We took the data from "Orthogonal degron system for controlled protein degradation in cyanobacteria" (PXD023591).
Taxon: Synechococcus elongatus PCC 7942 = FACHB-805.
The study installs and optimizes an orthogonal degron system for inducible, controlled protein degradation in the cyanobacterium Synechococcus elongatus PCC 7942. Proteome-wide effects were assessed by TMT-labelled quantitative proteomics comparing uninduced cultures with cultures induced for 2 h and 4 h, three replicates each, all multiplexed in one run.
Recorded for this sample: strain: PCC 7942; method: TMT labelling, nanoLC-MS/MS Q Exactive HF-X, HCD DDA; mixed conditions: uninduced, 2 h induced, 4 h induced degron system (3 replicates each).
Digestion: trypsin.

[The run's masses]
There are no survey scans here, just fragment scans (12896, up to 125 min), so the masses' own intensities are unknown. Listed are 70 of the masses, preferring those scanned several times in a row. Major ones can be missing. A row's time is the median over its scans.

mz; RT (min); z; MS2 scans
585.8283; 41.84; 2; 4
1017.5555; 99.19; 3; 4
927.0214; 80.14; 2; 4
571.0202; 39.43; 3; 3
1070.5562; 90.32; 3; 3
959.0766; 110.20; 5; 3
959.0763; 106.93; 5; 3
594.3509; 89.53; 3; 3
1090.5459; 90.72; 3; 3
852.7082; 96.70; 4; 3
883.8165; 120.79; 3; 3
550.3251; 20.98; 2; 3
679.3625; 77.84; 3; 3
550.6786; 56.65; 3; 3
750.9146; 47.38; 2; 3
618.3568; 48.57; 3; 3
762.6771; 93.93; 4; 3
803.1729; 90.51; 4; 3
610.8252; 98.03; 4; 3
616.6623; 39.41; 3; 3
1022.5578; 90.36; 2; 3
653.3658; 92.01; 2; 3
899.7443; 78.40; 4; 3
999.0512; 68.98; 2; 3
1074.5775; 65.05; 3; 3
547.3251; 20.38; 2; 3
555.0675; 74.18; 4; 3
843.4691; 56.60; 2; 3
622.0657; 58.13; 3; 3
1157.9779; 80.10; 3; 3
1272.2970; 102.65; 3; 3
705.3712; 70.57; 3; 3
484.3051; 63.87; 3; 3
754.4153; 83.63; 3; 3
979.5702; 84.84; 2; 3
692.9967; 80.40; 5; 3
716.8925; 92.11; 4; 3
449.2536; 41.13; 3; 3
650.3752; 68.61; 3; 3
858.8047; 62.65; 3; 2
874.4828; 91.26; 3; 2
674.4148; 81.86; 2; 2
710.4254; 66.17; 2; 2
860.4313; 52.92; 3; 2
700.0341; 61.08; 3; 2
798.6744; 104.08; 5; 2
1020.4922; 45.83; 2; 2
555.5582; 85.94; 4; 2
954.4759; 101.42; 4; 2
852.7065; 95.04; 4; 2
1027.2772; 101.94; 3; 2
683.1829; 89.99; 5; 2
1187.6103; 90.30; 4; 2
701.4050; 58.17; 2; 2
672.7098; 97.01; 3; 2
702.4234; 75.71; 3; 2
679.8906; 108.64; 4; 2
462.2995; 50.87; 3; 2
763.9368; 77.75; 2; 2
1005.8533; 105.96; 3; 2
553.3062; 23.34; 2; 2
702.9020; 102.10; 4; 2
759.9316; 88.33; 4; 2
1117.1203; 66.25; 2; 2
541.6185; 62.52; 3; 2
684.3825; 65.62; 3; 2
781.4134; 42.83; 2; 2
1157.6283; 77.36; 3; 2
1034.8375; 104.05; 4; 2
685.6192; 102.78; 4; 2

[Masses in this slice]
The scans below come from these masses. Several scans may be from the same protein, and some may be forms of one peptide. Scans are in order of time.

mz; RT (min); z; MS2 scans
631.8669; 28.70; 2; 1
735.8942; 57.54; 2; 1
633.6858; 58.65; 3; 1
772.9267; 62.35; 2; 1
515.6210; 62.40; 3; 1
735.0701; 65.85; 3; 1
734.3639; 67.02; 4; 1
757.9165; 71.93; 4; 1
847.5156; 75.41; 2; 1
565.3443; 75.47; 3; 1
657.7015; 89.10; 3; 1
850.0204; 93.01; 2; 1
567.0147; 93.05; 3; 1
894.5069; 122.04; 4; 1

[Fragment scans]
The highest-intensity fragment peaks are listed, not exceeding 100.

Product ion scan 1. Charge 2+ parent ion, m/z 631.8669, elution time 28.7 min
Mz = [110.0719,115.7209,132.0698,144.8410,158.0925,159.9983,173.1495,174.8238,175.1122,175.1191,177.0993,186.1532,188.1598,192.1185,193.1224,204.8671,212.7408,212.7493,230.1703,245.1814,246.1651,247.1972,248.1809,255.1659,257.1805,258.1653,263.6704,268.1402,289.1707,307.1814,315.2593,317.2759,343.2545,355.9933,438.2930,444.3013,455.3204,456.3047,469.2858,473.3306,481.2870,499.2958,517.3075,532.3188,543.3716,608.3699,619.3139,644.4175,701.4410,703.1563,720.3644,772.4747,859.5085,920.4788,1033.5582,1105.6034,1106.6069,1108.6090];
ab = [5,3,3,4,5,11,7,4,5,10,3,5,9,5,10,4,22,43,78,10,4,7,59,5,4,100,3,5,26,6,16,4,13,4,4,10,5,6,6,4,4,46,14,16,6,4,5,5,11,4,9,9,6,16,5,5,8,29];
Candidates, best first: {"[TMT6plex]-LTVTGASTQR": "99%"}
Source protein: SIMPL domain-containing protein (Synpcc7942_2326, Q31KR3)
Annotated peaks: y1 175.1191; y6 619.3139; y7 720.3644; y9 920.4788; b1 343.2545; b2 444.3013; b3 543.3716; b4 644.4175; b5 701.4410; b6 772.4747; b7 859.5085; y1-17 158.0925; a1 315.2593; cleaved tag 230.1703

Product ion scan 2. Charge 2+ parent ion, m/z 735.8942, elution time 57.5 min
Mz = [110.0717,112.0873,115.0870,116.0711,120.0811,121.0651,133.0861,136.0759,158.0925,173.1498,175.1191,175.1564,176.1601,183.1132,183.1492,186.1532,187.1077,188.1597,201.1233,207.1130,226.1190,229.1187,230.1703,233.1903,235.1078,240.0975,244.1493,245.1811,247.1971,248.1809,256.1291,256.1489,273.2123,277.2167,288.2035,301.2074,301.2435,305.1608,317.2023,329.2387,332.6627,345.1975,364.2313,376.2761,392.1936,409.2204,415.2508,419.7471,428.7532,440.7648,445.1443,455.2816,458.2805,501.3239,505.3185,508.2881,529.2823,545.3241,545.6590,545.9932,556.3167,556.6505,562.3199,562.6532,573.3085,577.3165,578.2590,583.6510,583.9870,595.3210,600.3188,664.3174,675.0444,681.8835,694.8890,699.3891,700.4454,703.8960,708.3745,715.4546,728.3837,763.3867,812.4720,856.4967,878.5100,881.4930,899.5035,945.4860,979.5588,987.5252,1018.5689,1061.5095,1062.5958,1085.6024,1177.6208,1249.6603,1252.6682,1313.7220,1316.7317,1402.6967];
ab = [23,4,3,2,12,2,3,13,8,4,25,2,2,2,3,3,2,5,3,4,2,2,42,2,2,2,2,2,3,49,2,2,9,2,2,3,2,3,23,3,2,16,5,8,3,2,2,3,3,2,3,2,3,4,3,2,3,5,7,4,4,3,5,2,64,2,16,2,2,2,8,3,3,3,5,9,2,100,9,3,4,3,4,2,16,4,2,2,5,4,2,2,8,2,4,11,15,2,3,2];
Candidates, best first: {"[TMT6plex]-DM[Oxidation]TAVISVSFR": "99%"}
Source protein: SIMPL domain-containing protein (Synpcc7942_2326, Q31KR3)
Annotated peaks: y1 175.1191; y3 409.2204; y4 508.2881; y5 595.3210; y8 878.5100; y9 979.5588; b1 345.1975; b4 664.3174; b5 763.3867; y1-17 158.0925; y2-17 305.1608; y3-17 392.1936; y10-64 1062.5958; b3-64 529.2823; b4-64 600.3188; b5-64 699.3891; b6-64 812.4720; b7-64 899.5035; b7-18 945.4860; b9-64 1085.6024; a1 317.2023; p-64(2+) 703.8960; immonium R-17 112.0873; immonium F 120.0811; cleaved tag 230.1703

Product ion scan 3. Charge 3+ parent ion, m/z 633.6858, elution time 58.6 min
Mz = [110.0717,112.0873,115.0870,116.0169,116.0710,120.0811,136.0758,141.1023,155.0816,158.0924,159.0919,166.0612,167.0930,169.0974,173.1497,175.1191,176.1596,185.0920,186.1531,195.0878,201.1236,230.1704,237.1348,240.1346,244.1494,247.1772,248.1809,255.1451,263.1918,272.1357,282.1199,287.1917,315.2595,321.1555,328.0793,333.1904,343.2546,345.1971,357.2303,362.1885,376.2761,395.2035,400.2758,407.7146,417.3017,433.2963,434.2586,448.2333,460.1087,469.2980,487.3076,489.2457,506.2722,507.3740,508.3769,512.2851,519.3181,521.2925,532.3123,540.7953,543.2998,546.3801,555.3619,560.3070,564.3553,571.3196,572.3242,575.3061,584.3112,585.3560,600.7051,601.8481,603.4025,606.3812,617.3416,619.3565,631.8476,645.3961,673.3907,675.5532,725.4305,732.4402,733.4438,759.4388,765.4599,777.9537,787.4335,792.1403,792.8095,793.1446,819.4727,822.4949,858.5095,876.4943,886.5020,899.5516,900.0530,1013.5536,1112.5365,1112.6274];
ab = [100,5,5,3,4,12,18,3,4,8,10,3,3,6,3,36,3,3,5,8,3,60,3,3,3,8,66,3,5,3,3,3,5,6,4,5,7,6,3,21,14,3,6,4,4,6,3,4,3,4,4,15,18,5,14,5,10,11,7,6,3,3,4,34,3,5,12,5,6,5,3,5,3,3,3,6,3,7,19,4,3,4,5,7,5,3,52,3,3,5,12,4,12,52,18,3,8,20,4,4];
Candidates, best first: {"[TMT6plex]-LGC[Carbamidomethyl]INVHGSLLPAYR": "99%"}
Source protein: Methionyl-tRNA formyltransferase (fmt, Q31LC9)
Annotated peaks: y1 175.1191; y4 506.2722; y5 619.3565; y6 732.4402; y7 819.4727; y8 876.4943; y9 1013.5536; y10 1112.6274; b1 343.2546; b2 400.2758; b3 560.3070; b4 673.3907; b5 787.4335; b6 886.5020; b7(2+) 512.2851; b8(2+) 540.7953; b9(2+) 584.3112; y1-17 158.0924; y2-17 321.1555; y4-17 489.2457; b9-18(2+) 575.3061; b10-18(2+) 631.8476; a1 315.2595; a3 532.3123; a4 645.3961; a5 759.4388; a6 858.5095; internal PA-28 141.1023; internal HG-28 167.0930; internal PA 169.0974; internal HG 195.0878; internal SL 201.1236; internal VH 237.1348; internal HGS 282.1199; internal HGSL 395.2035; immonium H 110.0717; immonium R-17 112.0873; immonium Y 136.0758; cleaved tag 230.1704

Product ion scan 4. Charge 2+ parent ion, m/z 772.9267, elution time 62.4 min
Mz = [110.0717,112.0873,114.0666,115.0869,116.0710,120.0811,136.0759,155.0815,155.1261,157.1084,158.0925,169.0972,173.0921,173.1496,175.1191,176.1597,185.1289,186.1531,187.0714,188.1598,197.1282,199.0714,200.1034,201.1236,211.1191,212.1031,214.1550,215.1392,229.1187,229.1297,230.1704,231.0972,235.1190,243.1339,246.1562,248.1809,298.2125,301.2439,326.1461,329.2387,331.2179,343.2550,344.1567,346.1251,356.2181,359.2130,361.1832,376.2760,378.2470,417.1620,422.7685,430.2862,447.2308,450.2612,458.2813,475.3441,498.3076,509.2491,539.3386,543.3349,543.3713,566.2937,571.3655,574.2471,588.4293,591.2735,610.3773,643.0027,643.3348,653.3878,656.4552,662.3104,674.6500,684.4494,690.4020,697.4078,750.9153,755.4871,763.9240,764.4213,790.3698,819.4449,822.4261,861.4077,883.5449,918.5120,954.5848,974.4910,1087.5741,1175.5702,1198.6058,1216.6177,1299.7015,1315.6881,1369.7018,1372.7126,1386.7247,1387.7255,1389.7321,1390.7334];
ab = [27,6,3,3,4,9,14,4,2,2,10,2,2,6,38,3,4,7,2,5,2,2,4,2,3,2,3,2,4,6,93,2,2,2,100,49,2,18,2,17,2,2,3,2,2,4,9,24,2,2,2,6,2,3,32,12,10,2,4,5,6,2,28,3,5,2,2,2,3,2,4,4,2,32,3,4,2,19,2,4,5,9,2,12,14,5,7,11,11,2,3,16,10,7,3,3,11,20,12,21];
Candidates, best first: {"[TMT6plex]-VELLAQATEDAR": "99%"}
Source protein: SIMPL domain-containing protein (Synpcc7942_2326, Q31KR3)
Annotated peaks: y1 175.1191; y2 246.1562; y3 361.1832; y5 591.2735; y6 662.3104; y7 790.3698; y8 861.4077; y9 974.4910; y10 1087.5741; y11 1216.6177; b1 329.2387; b2 458.2813; b3 571.3655; b4 684.4494; b5 755.4871; b6 883.5449; b7 954.5848; b10 1299.7015; y1-18 157.1084; y1-17 158.0925; y2-17 229.1297; y3-17 344.1567; y5-17 574.2471; y11-18 1198.6058; a1 301.2439; a2 430.2862; a3 543.3713; a4 656.4552; p-18(2+) 763.9240; p-17(2+) 764.4213; internal AT-18 155.0815; internal AT 173.0921; internal LA 185.1289; internal DA 187.0714; internal AQ 200.1034; internal EL-28 215.1392; internal TE 231.0972; internal EL 243.1339; internal LLA 298.2125; internal TED 346.1251; internal ELL 356.2181; internal ATED 417.1620; immonium R-17 112.0873; cleaved tag 230.1704

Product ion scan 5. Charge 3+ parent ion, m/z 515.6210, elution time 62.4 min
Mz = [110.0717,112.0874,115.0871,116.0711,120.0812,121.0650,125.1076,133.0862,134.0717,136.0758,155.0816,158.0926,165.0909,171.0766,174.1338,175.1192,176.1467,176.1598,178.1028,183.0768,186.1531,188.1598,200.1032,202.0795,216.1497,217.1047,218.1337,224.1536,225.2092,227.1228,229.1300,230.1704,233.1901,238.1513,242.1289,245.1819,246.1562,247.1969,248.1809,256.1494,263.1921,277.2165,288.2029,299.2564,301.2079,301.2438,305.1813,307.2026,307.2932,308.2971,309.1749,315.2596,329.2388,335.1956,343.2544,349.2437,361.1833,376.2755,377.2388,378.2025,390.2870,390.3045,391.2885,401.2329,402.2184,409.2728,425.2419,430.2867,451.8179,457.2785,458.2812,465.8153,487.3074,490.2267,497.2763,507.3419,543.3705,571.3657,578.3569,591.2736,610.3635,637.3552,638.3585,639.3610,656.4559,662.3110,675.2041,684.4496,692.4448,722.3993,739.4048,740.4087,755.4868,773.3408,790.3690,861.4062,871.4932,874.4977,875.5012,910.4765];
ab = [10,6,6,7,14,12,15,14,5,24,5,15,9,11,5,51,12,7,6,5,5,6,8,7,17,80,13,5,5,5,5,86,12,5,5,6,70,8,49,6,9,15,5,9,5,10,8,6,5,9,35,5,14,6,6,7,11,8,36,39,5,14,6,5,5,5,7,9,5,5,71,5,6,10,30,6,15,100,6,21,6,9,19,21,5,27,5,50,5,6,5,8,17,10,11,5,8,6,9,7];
The same neutral mass as scan 4, in a different charge state and at about the same time. The peaks in common include that scan's b5, y1, y2, y3, y5, y6, y7 and y8.
Candidates, best first: {"[TMT6plex]-VELLAQATEDAR": "99%"}
Source protein: SIMPL domain-containing protein (Synpcc7942_2326, Q31KR3)
Annotated peaks: y1 175.1192; y2 246.1562; y3 361.1833; y4 490.2267; y5 591.2736; y6 662.3110; y7 790.3690; y8 861.4062; b1 329.2388; b2 458.2812; b3 571.3657; b4 684.4496; b5 755.4868; y1-17 158.0926; y2-17 229.1300; y7-17 773.3408; a1 301.2438; a2 430.2867; a3 543.3705; a4 656.4559; immonium R-17 112.0874; cleaved tag 230.1704

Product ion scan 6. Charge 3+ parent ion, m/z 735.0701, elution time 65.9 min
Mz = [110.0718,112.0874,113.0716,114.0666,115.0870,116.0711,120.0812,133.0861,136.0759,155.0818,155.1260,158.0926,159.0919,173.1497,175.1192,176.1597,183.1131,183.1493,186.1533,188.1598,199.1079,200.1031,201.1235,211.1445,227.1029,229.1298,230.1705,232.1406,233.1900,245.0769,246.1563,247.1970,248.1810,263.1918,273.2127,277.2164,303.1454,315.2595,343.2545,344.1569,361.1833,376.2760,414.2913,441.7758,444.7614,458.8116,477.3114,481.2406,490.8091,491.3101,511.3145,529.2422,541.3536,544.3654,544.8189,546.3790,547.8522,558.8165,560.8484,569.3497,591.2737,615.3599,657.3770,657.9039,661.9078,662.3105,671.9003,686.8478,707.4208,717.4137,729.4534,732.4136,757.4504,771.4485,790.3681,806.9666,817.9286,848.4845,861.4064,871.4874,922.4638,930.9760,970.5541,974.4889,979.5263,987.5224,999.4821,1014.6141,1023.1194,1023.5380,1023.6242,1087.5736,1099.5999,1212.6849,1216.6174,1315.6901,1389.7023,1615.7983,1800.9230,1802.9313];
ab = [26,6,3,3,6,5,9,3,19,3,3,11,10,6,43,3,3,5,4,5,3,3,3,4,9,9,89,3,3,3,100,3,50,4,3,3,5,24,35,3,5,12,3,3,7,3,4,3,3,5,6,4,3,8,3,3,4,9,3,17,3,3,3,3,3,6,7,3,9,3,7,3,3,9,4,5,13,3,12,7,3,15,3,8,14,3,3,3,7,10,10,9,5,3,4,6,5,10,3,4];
Compared with scan 5, the neutral mass is about 658.35 Da heavier. Shared peaks include that scan's y1, y2, y3, y5, y6, y7 and y8.
Candidates, best first: {"[TMT6plex]-LPEYRVELLAQATEDAR": "99%"}
Source protein: SIMPL domain-containing protein (Synpcc7942_2326, Q31KR3)
Annotated peaks: y1 175.1192; y2 246.1563; y3 361.1833; y5 591.2737; y6 662.3105; y7 790.3681; y8 861.4064; y9 974.4889; y10 1087.5736; y11 1216.6174; y12 1315.6901; y14(2+) 817.9286; y16(2+) 930.9760; b1 343.2545; b3 569.3497; b4 732.4136; b5(2+) 444.7614; b7(2+) 558.8165; b8(2+) 615.3599; b9(2+) 671.9003; b10(2+) 707.4208; b11(2+) 771.4485; b12(2+) 806.9666; b15(2+) 979.5263; y1-17 158.0926; y2-17 229.1298; y3-17 344.1569; y16-17(2+) 922.4638; b5-17 871.4874; b6-17 970.5541; b7-17 1099.5999; b8-17 1212.6849; b13-18(2+) 848.4845; a1 315.2595; a3 541.3536; internal PE-28 199.1079; internal AQ 200.1031; internal PE 227.1029; internal ED 245.0769; immonium R-17 112.0874; immonium Y 136.0759; cleaved tag 230.1705

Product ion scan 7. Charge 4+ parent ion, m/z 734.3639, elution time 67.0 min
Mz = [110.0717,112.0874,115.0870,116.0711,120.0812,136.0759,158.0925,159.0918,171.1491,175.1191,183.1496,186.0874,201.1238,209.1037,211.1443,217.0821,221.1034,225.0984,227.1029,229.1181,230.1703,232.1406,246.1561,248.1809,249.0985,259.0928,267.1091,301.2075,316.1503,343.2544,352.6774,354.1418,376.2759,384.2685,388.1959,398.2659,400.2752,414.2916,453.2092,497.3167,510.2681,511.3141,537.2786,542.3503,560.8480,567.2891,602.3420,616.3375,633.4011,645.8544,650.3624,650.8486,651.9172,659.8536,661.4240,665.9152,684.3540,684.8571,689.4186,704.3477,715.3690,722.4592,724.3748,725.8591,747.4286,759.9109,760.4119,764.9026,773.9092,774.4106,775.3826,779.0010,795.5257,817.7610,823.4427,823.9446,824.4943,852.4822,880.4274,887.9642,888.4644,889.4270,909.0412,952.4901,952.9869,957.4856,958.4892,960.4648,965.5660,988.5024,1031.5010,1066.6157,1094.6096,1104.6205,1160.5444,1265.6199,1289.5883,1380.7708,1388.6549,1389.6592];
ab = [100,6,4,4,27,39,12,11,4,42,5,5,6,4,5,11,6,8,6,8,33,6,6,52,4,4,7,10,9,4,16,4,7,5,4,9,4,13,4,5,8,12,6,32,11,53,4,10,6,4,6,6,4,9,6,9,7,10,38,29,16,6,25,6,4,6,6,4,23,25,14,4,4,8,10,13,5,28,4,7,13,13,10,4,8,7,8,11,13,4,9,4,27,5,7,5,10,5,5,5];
Candidates, best first: {"[TMT6plex]-ALQFYLEHSEVVEEAANAHGSTFR": "90%"}
Source protein: Uncharacterized protein (Synpcc7942_0416, Q31R71)
Annotated peaks: y1 175.1191; y4 510.2681; y5 567.2891; y6 704.3477; y6(2+) 352.6774; y7 775.3826; y7(2+) 388.1959; y8 889.4270; y9 960.4648; y10 1031.5010; y11 1160.5444; y12 1289.5883; y13 1388.6549; b1 301.2075; b2 414.2916; b3 542.3503; b4 689.4186; b5 852.4822; b6 965.5660; b7 1094.6096; b8(2+) 616.3375; b9(2+) 659.8536; b10(2+) 724.3748; b11(2+) 773.9092; b12(2+) 823.4427; b13(2+) 887.9642; b14(2+) 952.4901; y1-17 158.0925; b9-18(2+) 650.8486; b10-18(2+) 715.3690; b11-18(2+) 764.9026; a4 661.4240; a7 1066.6157; internal AN 186.0874; internal EV-28 201.1238; internal AH 209.1037; internal SE 217.0821; internal HS 225.0984; internal EV 229.1181; internal EH-18 249.0985; internal EE 259.0928; internal EH 267.1091; internal SEV 316.1503; internal EHS 354.1418; internal HSEV 453.2092; immonium H 110.0717; immonium R-17 112.0874; immonium F 120.0812; immonium Y 136.0759; cleaved tag 230.1703; b11(2+) iso1 774.4106; b12(2+) iso1 823.9446; b13(2+) iso1 888.4644; b14(2+) iso1 952.9869; y13 iso1 1389.6592

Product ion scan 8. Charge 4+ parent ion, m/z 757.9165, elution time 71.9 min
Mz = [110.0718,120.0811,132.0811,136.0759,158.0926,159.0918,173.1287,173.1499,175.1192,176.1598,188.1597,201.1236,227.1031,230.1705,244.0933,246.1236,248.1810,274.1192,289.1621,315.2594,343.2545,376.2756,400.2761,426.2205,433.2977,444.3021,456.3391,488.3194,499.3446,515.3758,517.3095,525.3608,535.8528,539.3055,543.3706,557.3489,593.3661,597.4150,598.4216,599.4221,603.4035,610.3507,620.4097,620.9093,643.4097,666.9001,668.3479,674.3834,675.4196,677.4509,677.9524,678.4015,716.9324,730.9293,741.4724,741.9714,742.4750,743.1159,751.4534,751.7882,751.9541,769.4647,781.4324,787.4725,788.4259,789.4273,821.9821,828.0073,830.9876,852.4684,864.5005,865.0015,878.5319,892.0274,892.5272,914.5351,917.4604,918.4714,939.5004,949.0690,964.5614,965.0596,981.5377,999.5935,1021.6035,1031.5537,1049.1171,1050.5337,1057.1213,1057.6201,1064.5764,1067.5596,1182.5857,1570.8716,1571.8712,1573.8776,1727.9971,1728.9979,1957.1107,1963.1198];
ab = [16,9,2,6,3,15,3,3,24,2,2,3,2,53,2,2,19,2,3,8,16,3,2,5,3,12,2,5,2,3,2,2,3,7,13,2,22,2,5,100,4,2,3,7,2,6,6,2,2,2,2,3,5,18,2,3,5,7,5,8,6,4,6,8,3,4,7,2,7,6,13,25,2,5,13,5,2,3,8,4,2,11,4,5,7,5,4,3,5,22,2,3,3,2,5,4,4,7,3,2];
Candidates, best first: {"[TMT6plex]-LLQK[TMT6plex]EDFQLSWDQSALELHNR": "99%"}
Source protein: Methionyl-tRNA formyltransferase (fmt, Q31LC9)
Annotated peaks: y1 175.1192; y2 289.1621; y3 426.2205; y4 539.3055; y5 668.3479; y6 781.4324; y7 852.4684; y8 939.5004; y9 1067.5596; y10 1182.5857; b1 343.2545; b2 456.3391; b5(2+) 535.8528; b6(2+) 593.3661; b7(2+) 666.9001; b8(2+) 730.9293; b9(2+) 787.4725; b10(2+) 830.9876; b12(2+) 981.5377; y1-17 158.0926; y9-17 1050.5337; b10-18(2+) 821.9821; a1 315.2594; immonium H 110.0718; immonium F 120.0811; immonium W 159.0918; cleaved tag 230.1705

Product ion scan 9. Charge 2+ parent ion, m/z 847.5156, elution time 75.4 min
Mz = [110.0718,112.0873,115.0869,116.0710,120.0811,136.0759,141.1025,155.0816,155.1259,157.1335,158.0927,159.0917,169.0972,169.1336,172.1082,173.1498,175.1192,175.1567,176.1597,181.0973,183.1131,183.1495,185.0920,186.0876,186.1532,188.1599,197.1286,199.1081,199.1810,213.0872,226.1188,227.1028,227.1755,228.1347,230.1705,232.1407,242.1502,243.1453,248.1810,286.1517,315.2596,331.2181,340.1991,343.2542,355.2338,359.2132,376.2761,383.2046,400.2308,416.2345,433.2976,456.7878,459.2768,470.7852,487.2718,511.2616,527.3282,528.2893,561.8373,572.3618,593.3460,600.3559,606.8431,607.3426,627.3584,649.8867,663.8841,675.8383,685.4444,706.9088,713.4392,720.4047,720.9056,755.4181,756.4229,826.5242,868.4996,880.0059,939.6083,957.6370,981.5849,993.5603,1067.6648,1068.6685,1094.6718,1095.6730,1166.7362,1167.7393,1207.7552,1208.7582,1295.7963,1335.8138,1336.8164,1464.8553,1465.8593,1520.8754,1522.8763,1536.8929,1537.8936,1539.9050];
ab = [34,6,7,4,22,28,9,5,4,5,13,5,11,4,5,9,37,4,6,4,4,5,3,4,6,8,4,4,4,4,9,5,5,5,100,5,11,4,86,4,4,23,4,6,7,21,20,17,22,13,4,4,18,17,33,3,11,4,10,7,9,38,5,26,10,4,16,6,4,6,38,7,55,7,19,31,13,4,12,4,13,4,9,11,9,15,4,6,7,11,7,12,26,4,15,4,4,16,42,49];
Candidates, best first: {"[TMT6plex]-EGALLLLQVQPAGR": "99%"}
Source protein: Methionyl-tRNA formyltransferase (fmt, Q31LC9)
Annotated peaks: y1 175.1192; y2 232.1407; y4 400.2308; y5 528.2893; y6 627.3584; y7 755.4181; y8 868.4996; y9 981.5849; y10 1094.6718; y11 1207.7552; y13 1335.8138; b1 359.2132; b2 416.2345; b3 487.2718; b4 600.3559; b5 713.4392; b6 826.5242; b7 939.6083; b8 1067.6648; b9 1166.7362; y1-17 158.0927; y3-17 286.1517; y4-17 383.2046; y5-17 511.2616; a1 331.2181; a3 459.2768; a4 572.3618; a5 685.4444; internal PAG 226.1188; internal GAL 242.1502; internal LLQ 355.2338; immonium R-17 112.0873; cleaved tag 230.1705; b8 iso1 1068.6685; b9 iso1 1167.7393

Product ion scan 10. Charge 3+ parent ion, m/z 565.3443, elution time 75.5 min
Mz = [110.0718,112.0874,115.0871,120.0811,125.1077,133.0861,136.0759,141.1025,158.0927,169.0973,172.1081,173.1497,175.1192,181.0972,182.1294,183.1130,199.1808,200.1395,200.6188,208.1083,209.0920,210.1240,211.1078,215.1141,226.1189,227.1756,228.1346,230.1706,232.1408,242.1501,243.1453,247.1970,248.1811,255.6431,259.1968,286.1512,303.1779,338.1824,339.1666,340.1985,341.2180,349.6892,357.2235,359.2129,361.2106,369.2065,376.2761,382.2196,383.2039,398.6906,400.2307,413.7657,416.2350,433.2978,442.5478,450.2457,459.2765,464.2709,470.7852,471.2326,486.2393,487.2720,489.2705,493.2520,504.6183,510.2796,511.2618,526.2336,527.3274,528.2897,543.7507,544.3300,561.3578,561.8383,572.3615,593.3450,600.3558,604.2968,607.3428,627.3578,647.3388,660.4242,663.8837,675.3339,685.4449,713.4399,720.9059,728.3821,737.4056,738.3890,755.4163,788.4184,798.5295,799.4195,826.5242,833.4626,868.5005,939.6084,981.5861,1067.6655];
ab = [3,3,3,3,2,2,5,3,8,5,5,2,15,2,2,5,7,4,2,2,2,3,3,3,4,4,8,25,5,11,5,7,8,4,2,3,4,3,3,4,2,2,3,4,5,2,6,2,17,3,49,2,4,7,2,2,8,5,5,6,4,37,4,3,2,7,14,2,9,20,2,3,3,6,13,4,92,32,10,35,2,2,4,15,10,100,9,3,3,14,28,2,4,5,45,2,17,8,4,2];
Same neutral mass as scan 9, at another charge and at about the same time. Recurring here: scan 9's y1, y2, y4, y5, y6, y7, y8 and y9.
Candidates, best first: {"[TMT6plex]-EGALLLLQVQPAGR": "99%"}
Source protein: Methionyl-tRNA formyltransferase (fmt, Q31LC9)
Annotated peaks: y1 175.1192; y2 232.1408; y3 303.1779; y4 400.2307; y4(2+) 200.6188; y5 528.2897; y6 627.3578; y7 755.4163; y8 868.5005; y9 981.5861; b1 359.2129; b2 416.2350; b3 487.2720; b4 600.3558; b5 713.4399; b6 826.5242; b7 939.6084; b8 1067.6655; y1-17 158.0927; y2-17 215.1141; y3-17 286.1512; y4-18 382.2196; y4-17 383.2039; y5-17 511.2618; y7-17 738.3890; a3 459.2765; a4 572.3615; a5 685.4449; a6 798.5295; internal PA-28 141.1025; internal PA 169.0973; internal LL-28 199.1808; internal QV-28 200.1395; internal QP 226.1189; internal LL 227.1756; internal QV 228.1346; internal LQ 242.1501; internal LQV 341.2180; immonium R-17 112.0874; cleaved tag 230.1706

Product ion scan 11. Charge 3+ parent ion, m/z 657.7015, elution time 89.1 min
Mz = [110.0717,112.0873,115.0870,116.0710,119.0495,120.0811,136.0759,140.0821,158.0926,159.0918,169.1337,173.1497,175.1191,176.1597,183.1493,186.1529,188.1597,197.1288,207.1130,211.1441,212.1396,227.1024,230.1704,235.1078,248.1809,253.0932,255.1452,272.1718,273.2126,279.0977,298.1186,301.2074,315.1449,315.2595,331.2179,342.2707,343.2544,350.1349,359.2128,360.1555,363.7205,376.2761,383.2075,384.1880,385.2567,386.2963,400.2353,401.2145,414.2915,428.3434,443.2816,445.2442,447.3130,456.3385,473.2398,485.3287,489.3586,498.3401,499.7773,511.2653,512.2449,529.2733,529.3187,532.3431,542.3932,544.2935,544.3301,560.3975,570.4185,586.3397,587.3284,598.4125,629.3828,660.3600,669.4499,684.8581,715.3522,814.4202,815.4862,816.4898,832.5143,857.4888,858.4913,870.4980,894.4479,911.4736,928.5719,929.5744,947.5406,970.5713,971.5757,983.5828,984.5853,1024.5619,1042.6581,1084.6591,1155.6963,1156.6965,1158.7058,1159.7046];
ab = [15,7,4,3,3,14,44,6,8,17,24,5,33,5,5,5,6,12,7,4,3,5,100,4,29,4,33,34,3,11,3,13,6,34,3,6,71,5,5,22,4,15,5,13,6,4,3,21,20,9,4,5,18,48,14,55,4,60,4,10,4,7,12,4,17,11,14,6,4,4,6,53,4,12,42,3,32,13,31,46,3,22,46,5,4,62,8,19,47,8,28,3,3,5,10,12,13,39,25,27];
Candidates, best first: {"[TMT6plex]-ALAIAYDLPVWQPER": "95%"}
Source protein: Methionyl-tRNA formyltransferase (fmt, Q31LC9)
Annotated peaks: y1 175.1191; y3 401.2145; y4 529.2733; y5 715.3522; y6 814.4202; y7 911.4736; y8 1024.5619; b1 301.2074; b2 414.2915; b3 485.3287; b4 598.4125; b5 669.4499; b6 832.5143; b7 947.5406; y1-17 158.0926; y3-18 383.2075; y3-17 384.1880; y4-18 511.2653; y4-17 512.2449; y7-17 894.4479; a1 273.2126; a2 386.2963; a4 570.4185; internal AYD 350.1349; immonium R-17 112.0873; immonium Y 136.0759; immonium W 159.0918; cleaved tag 230.1704
Probably mixed in: [TMT6plex]-IIPFDIIPR, 2+, precursor 656.91. Ions: y2 272.1718; y3 385.2567; b2 456.3385; y4 498.3401; b5 815.4862; y7 857.4888; b6 928.5719; y8 970.5713

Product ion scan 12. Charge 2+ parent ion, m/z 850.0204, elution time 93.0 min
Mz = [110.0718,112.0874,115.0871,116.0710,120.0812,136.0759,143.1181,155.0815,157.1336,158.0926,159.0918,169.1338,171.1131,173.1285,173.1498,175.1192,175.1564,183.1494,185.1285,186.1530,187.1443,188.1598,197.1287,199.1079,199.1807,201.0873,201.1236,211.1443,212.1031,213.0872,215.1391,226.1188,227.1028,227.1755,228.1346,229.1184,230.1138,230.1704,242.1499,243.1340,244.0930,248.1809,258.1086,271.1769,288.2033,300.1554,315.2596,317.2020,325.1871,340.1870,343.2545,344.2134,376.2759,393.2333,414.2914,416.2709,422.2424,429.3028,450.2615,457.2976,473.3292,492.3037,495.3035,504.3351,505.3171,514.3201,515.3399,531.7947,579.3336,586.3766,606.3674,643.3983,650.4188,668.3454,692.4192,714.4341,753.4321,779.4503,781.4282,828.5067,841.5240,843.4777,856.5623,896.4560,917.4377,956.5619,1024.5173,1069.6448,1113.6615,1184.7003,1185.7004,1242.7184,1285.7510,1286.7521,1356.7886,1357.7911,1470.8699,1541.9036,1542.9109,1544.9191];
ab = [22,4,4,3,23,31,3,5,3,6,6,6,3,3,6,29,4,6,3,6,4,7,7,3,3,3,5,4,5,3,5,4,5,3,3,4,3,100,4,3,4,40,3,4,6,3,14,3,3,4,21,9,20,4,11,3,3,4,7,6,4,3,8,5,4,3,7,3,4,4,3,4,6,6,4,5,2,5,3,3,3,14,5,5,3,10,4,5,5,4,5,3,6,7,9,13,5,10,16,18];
Candidates, best first: {"[TMT6plex]-LATAGAELLLQTLR": "99%"}
Source protein: Methionyl-tRNA formyltransferase (fmt, Q31LC9)
Annotated peaks: y1 175.1192; y2 288.2033; y7 856.5623; y10 1113.6615; y11 1184.7003; y12 1285.7510; y13 1356.7886; b1 343.2545; b2 414.2914; b3 515.3399; b4 586.3766; b5 643.3983; b6 714.4341; b7 843.4777; b8 956.5619; b9 1069.6448; y1-17 158.0926; y2-17 271.1769; a1 315.2596; internal TAG-18 212.1031; internal TAG 230.1138; internal GAE 258.1086; immonium R-17 112.0874; cleaved tag 230.1704; y11 iso1 1185.7004; y12 iso1 1286.7521; y13 iso1 1357.7911

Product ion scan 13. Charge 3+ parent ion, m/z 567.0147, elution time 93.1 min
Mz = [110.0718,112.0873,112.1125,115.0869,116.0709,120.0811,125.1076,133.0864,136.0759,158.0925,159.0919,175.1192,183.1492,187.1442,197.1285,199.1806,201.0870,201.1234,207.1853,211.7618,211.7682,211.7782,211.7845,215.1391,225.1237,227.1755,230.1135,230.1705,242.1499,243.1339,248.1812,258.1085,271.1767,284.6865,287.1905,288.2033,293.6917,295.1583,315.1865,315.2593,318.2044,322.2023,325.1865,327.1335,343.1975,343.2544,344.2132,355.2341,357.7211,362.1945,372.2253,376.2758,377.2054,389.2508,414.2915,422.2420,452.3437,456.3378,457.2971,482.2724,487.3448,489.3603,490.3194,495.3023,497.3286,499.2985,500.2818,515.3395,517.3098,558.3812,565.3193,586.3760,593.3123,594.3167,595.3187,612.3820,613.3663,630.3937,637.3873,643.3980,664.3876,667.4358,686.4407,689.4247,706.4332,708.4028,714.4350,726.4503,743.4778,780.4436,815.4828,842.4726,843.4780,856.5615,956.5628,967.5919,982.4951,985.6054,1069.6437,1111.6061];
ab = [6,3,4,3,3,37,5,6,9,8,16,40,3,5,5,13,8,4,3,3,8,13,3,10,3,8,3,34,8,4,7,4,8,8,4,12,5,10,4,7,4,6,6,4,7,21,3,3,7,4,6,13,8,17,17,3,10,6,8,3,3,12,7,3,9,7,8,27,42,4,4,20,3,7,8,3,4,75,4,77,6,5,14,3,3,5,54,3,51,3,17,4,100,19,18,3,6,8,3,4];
Same neutral mass as scan 12, at another charge and at about the same time. Recurring here: that scan's b5, b6, b7, b8, b9, y1, y2 and y7.
Candidates, best first: {"[TMT6plex]-LATAGAELLLQTLR": "99%"}
Source protein: Methionyl-tRNA formyltransferase (fmt, Q31LC9)
Annotated peaks: y1 175.1192; y2 288.2033; y3 389.2508; y4 517.3098; y5 630.3937; y6 743.4778; y7 856.5615; y8 985.6054; b1 343.2544; b2 414.2915; b3 515.3395; b4 586.3760; b5 643.3980; b6 714.4350; b7 843.4780; b8 956.5628; b9 1069.6437; y1-17 158.0925; y2-17 271.1767; y3-17 372.2253; y4-18 499.2985; y4-17 500.2818; y5-18 612.3820; y5-17 613.3663; y6-17 726.4503; y8-18 967.5919; b3-18 497.3286; a1 315.2593; a3 487.3448; a4 558.3812; a6 686.4407; a7 815.4828; internal TL-28 187.1442; internal TL-18 197.1285; internal LL-28 199.1806; internal AE 201.0870; internal TL 215.1391; internal EL-18 225.1237; internal LL 227.1755; internal QT 230.1135; internal LQ 242.1499; internal EL 243.1339; internal GAE 258.1085; internal LQT-18 325.1865; internal LQT 343.1975; internal LLQ 355.2341; immonium R-17 112.0873; cleaved tag 230.1705

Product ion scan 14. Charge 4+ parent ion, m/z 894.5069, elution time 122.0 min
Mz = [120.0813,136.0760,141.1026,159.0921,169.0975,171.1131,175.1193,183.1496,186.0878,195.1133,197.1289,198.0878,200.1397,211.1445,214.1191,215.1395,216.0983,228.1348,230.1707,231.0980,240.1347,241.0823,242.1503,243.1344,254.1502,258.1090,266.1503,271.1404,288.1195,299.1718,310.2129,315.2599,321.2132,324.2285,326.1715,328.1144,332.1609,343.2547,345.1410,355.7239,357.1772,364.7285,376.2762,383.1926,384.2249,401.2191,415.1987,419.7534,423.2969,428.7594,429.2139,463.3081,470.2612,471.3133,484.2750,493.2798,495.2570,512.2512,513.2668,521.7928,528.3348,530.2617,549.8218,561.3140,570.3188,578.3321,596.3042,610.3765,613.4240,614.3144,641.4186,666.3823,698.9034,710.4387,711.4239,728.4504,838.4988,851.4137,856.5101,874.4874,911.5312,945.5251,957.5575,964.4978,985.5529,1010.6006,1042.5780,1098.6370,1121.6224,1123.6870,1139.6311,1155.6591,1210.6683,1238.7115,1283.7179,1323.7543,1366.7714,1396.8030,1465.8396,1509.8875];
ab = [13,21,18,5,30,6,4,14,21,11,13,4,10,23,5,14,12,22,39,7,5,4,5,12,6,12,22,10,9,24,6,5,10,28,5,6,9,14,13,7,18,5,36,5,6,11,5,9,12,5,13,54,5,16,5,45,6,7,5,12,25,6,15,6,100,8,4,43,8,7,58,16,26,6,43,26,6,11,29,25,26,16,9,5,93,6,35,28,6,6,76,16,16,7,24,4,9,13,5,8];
Candidates, best first: {"[TMT6plex]-IQGLSQEIGQLLTEGVNLEIAPPAYTFSK[TMT6plex]": "99%"}
Source protein: SIMPL domain-containing protein (Synpcc7942_2326, Q31KR3)
Annotated peaks: y1 376.2762; y2 463.3081; y3 610.3765; y4 711.4239; y5 874.4874; y6 945.5251; y7 1042.5780; y7(2+) 521.7928; y8 1139.6311; y8(2+) 570.3188; y9 1210.6683; y10 1323.7543; b1 343.2547; b2 471.3133; b3 528.3348; b4 641.4186; b5 728.4504; b6 856.5101; b7 985.5529; b8 1098.6370; b9 1155.6591; b10 1283.7179; b11 1396.8030; b12 1509.8875; y8-18 1121.6224; y8-18(2+) 561.3140; b5-18 710.4387; b6-18 838.4988; a1 315.2599; a4 613.4240; a7 957.5575; internal AP-28 141.1026; internal AP 169.0975; internal GL 171.1131; internal QG 186.0878; internal PP 195.1133; internal LT-18 197.1289; internal SQ-18 198.0878; internal NL-28 200.1397; internal VN 214.1191; internal LT 215.1395; internal SQ 216.0983; internal NL 228.1348; internal TE 231.0980; internal QL 242.1503; internal EI 243.1344; internal QE 258.1090; internal APP 266.1503; internal GVN 271.1404; internal TEG 288.1195; internal QGL 299.1718; internal PAY 332.1609; internal SQE 345.1410; internal NLE 357.1772; internal GVNL 384.2249; internal PPAY 429.2139; internal NLEI 470.2612; internal PPAYT 530.2617; immonium F 120.0813; immonium Y 136.0760; cleaved tag 230.1707

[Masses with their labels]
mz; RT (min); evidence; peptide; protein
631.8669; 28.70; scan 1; [TMT6plex]-LTVTGASTQR; SIMPL domain-containing protein (Q31KR3)
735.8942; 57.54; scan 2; [TMT6plex]-DM[Oxidation]TAVISVSFR; SIMPL domain-containing protein (Q31KR3)
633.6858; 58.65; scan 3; [TMT6plex]-LGC[Carbamidomethyl]INVHGSLLPAYR; fmt
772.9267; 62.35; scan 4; [TMT6plex]-VELLAQATEDAR; SIMPL domain-containing protein (Q31KR3)
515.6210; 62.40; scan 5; [TMT6plex]-VELLAQATEDAR; SIMPL domain-containing protein (Q31KR3)
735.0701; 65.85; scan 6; [TMT6plex]-LPEYRVELLAQATEDAR; SIMPL domain-containing protein (Q31KR3)
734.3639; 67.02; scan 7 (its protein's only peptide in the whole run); [TMT6plex]-ALQFYLEHSEVVEEAANAHGSTFR; Uncharacterized protein (Q31R71) (rests on one peptide)
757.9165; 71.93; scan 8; [TMT6plex]-LLQK[TMT6plex]EDFQLSWDQSALELHNR; fmt
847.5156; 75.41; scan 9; [TMT6plex]-EGALLLLQVQPAGR; fmt
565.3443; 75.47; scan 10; [TMT6plex]-EGALLLLQVQPAGR; fmt
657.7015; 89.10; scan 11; [TMT6plex]-ALAIAYDLPVWQPER; fmt
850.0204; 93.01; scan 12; [TMT6plex]-LATAGAELLLQTLR; fmt
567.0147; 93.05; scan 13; [TMT6plex]-LATAGAELLLQTLR; fmt
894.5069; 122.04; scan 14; [TMT6plex]-IQGLSQEIGQLLTEGVNLEIAPPAYTFSK[TMT6plex]; SIMPL domain-containing protein (Q31KR3)

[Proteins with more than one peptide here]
- Scans 1, 2, 4, 5, 6 and 14: 5 peptides of SIMPL domain-containing protein (Synpcc7942_2326, Q31KR3). These scans cover residues 46-55, 144-189 and 238-248 of its 250 residues.
- Scans 3, 8, 9, 10, 11, 12 and 13: 5 peptides of Methionyl-tRNA formyltransferase (fmt, Q31LC9). These scans cover residues 51-65, 103-117, 170-183, 205-225 and 292-305 of its 327 residues.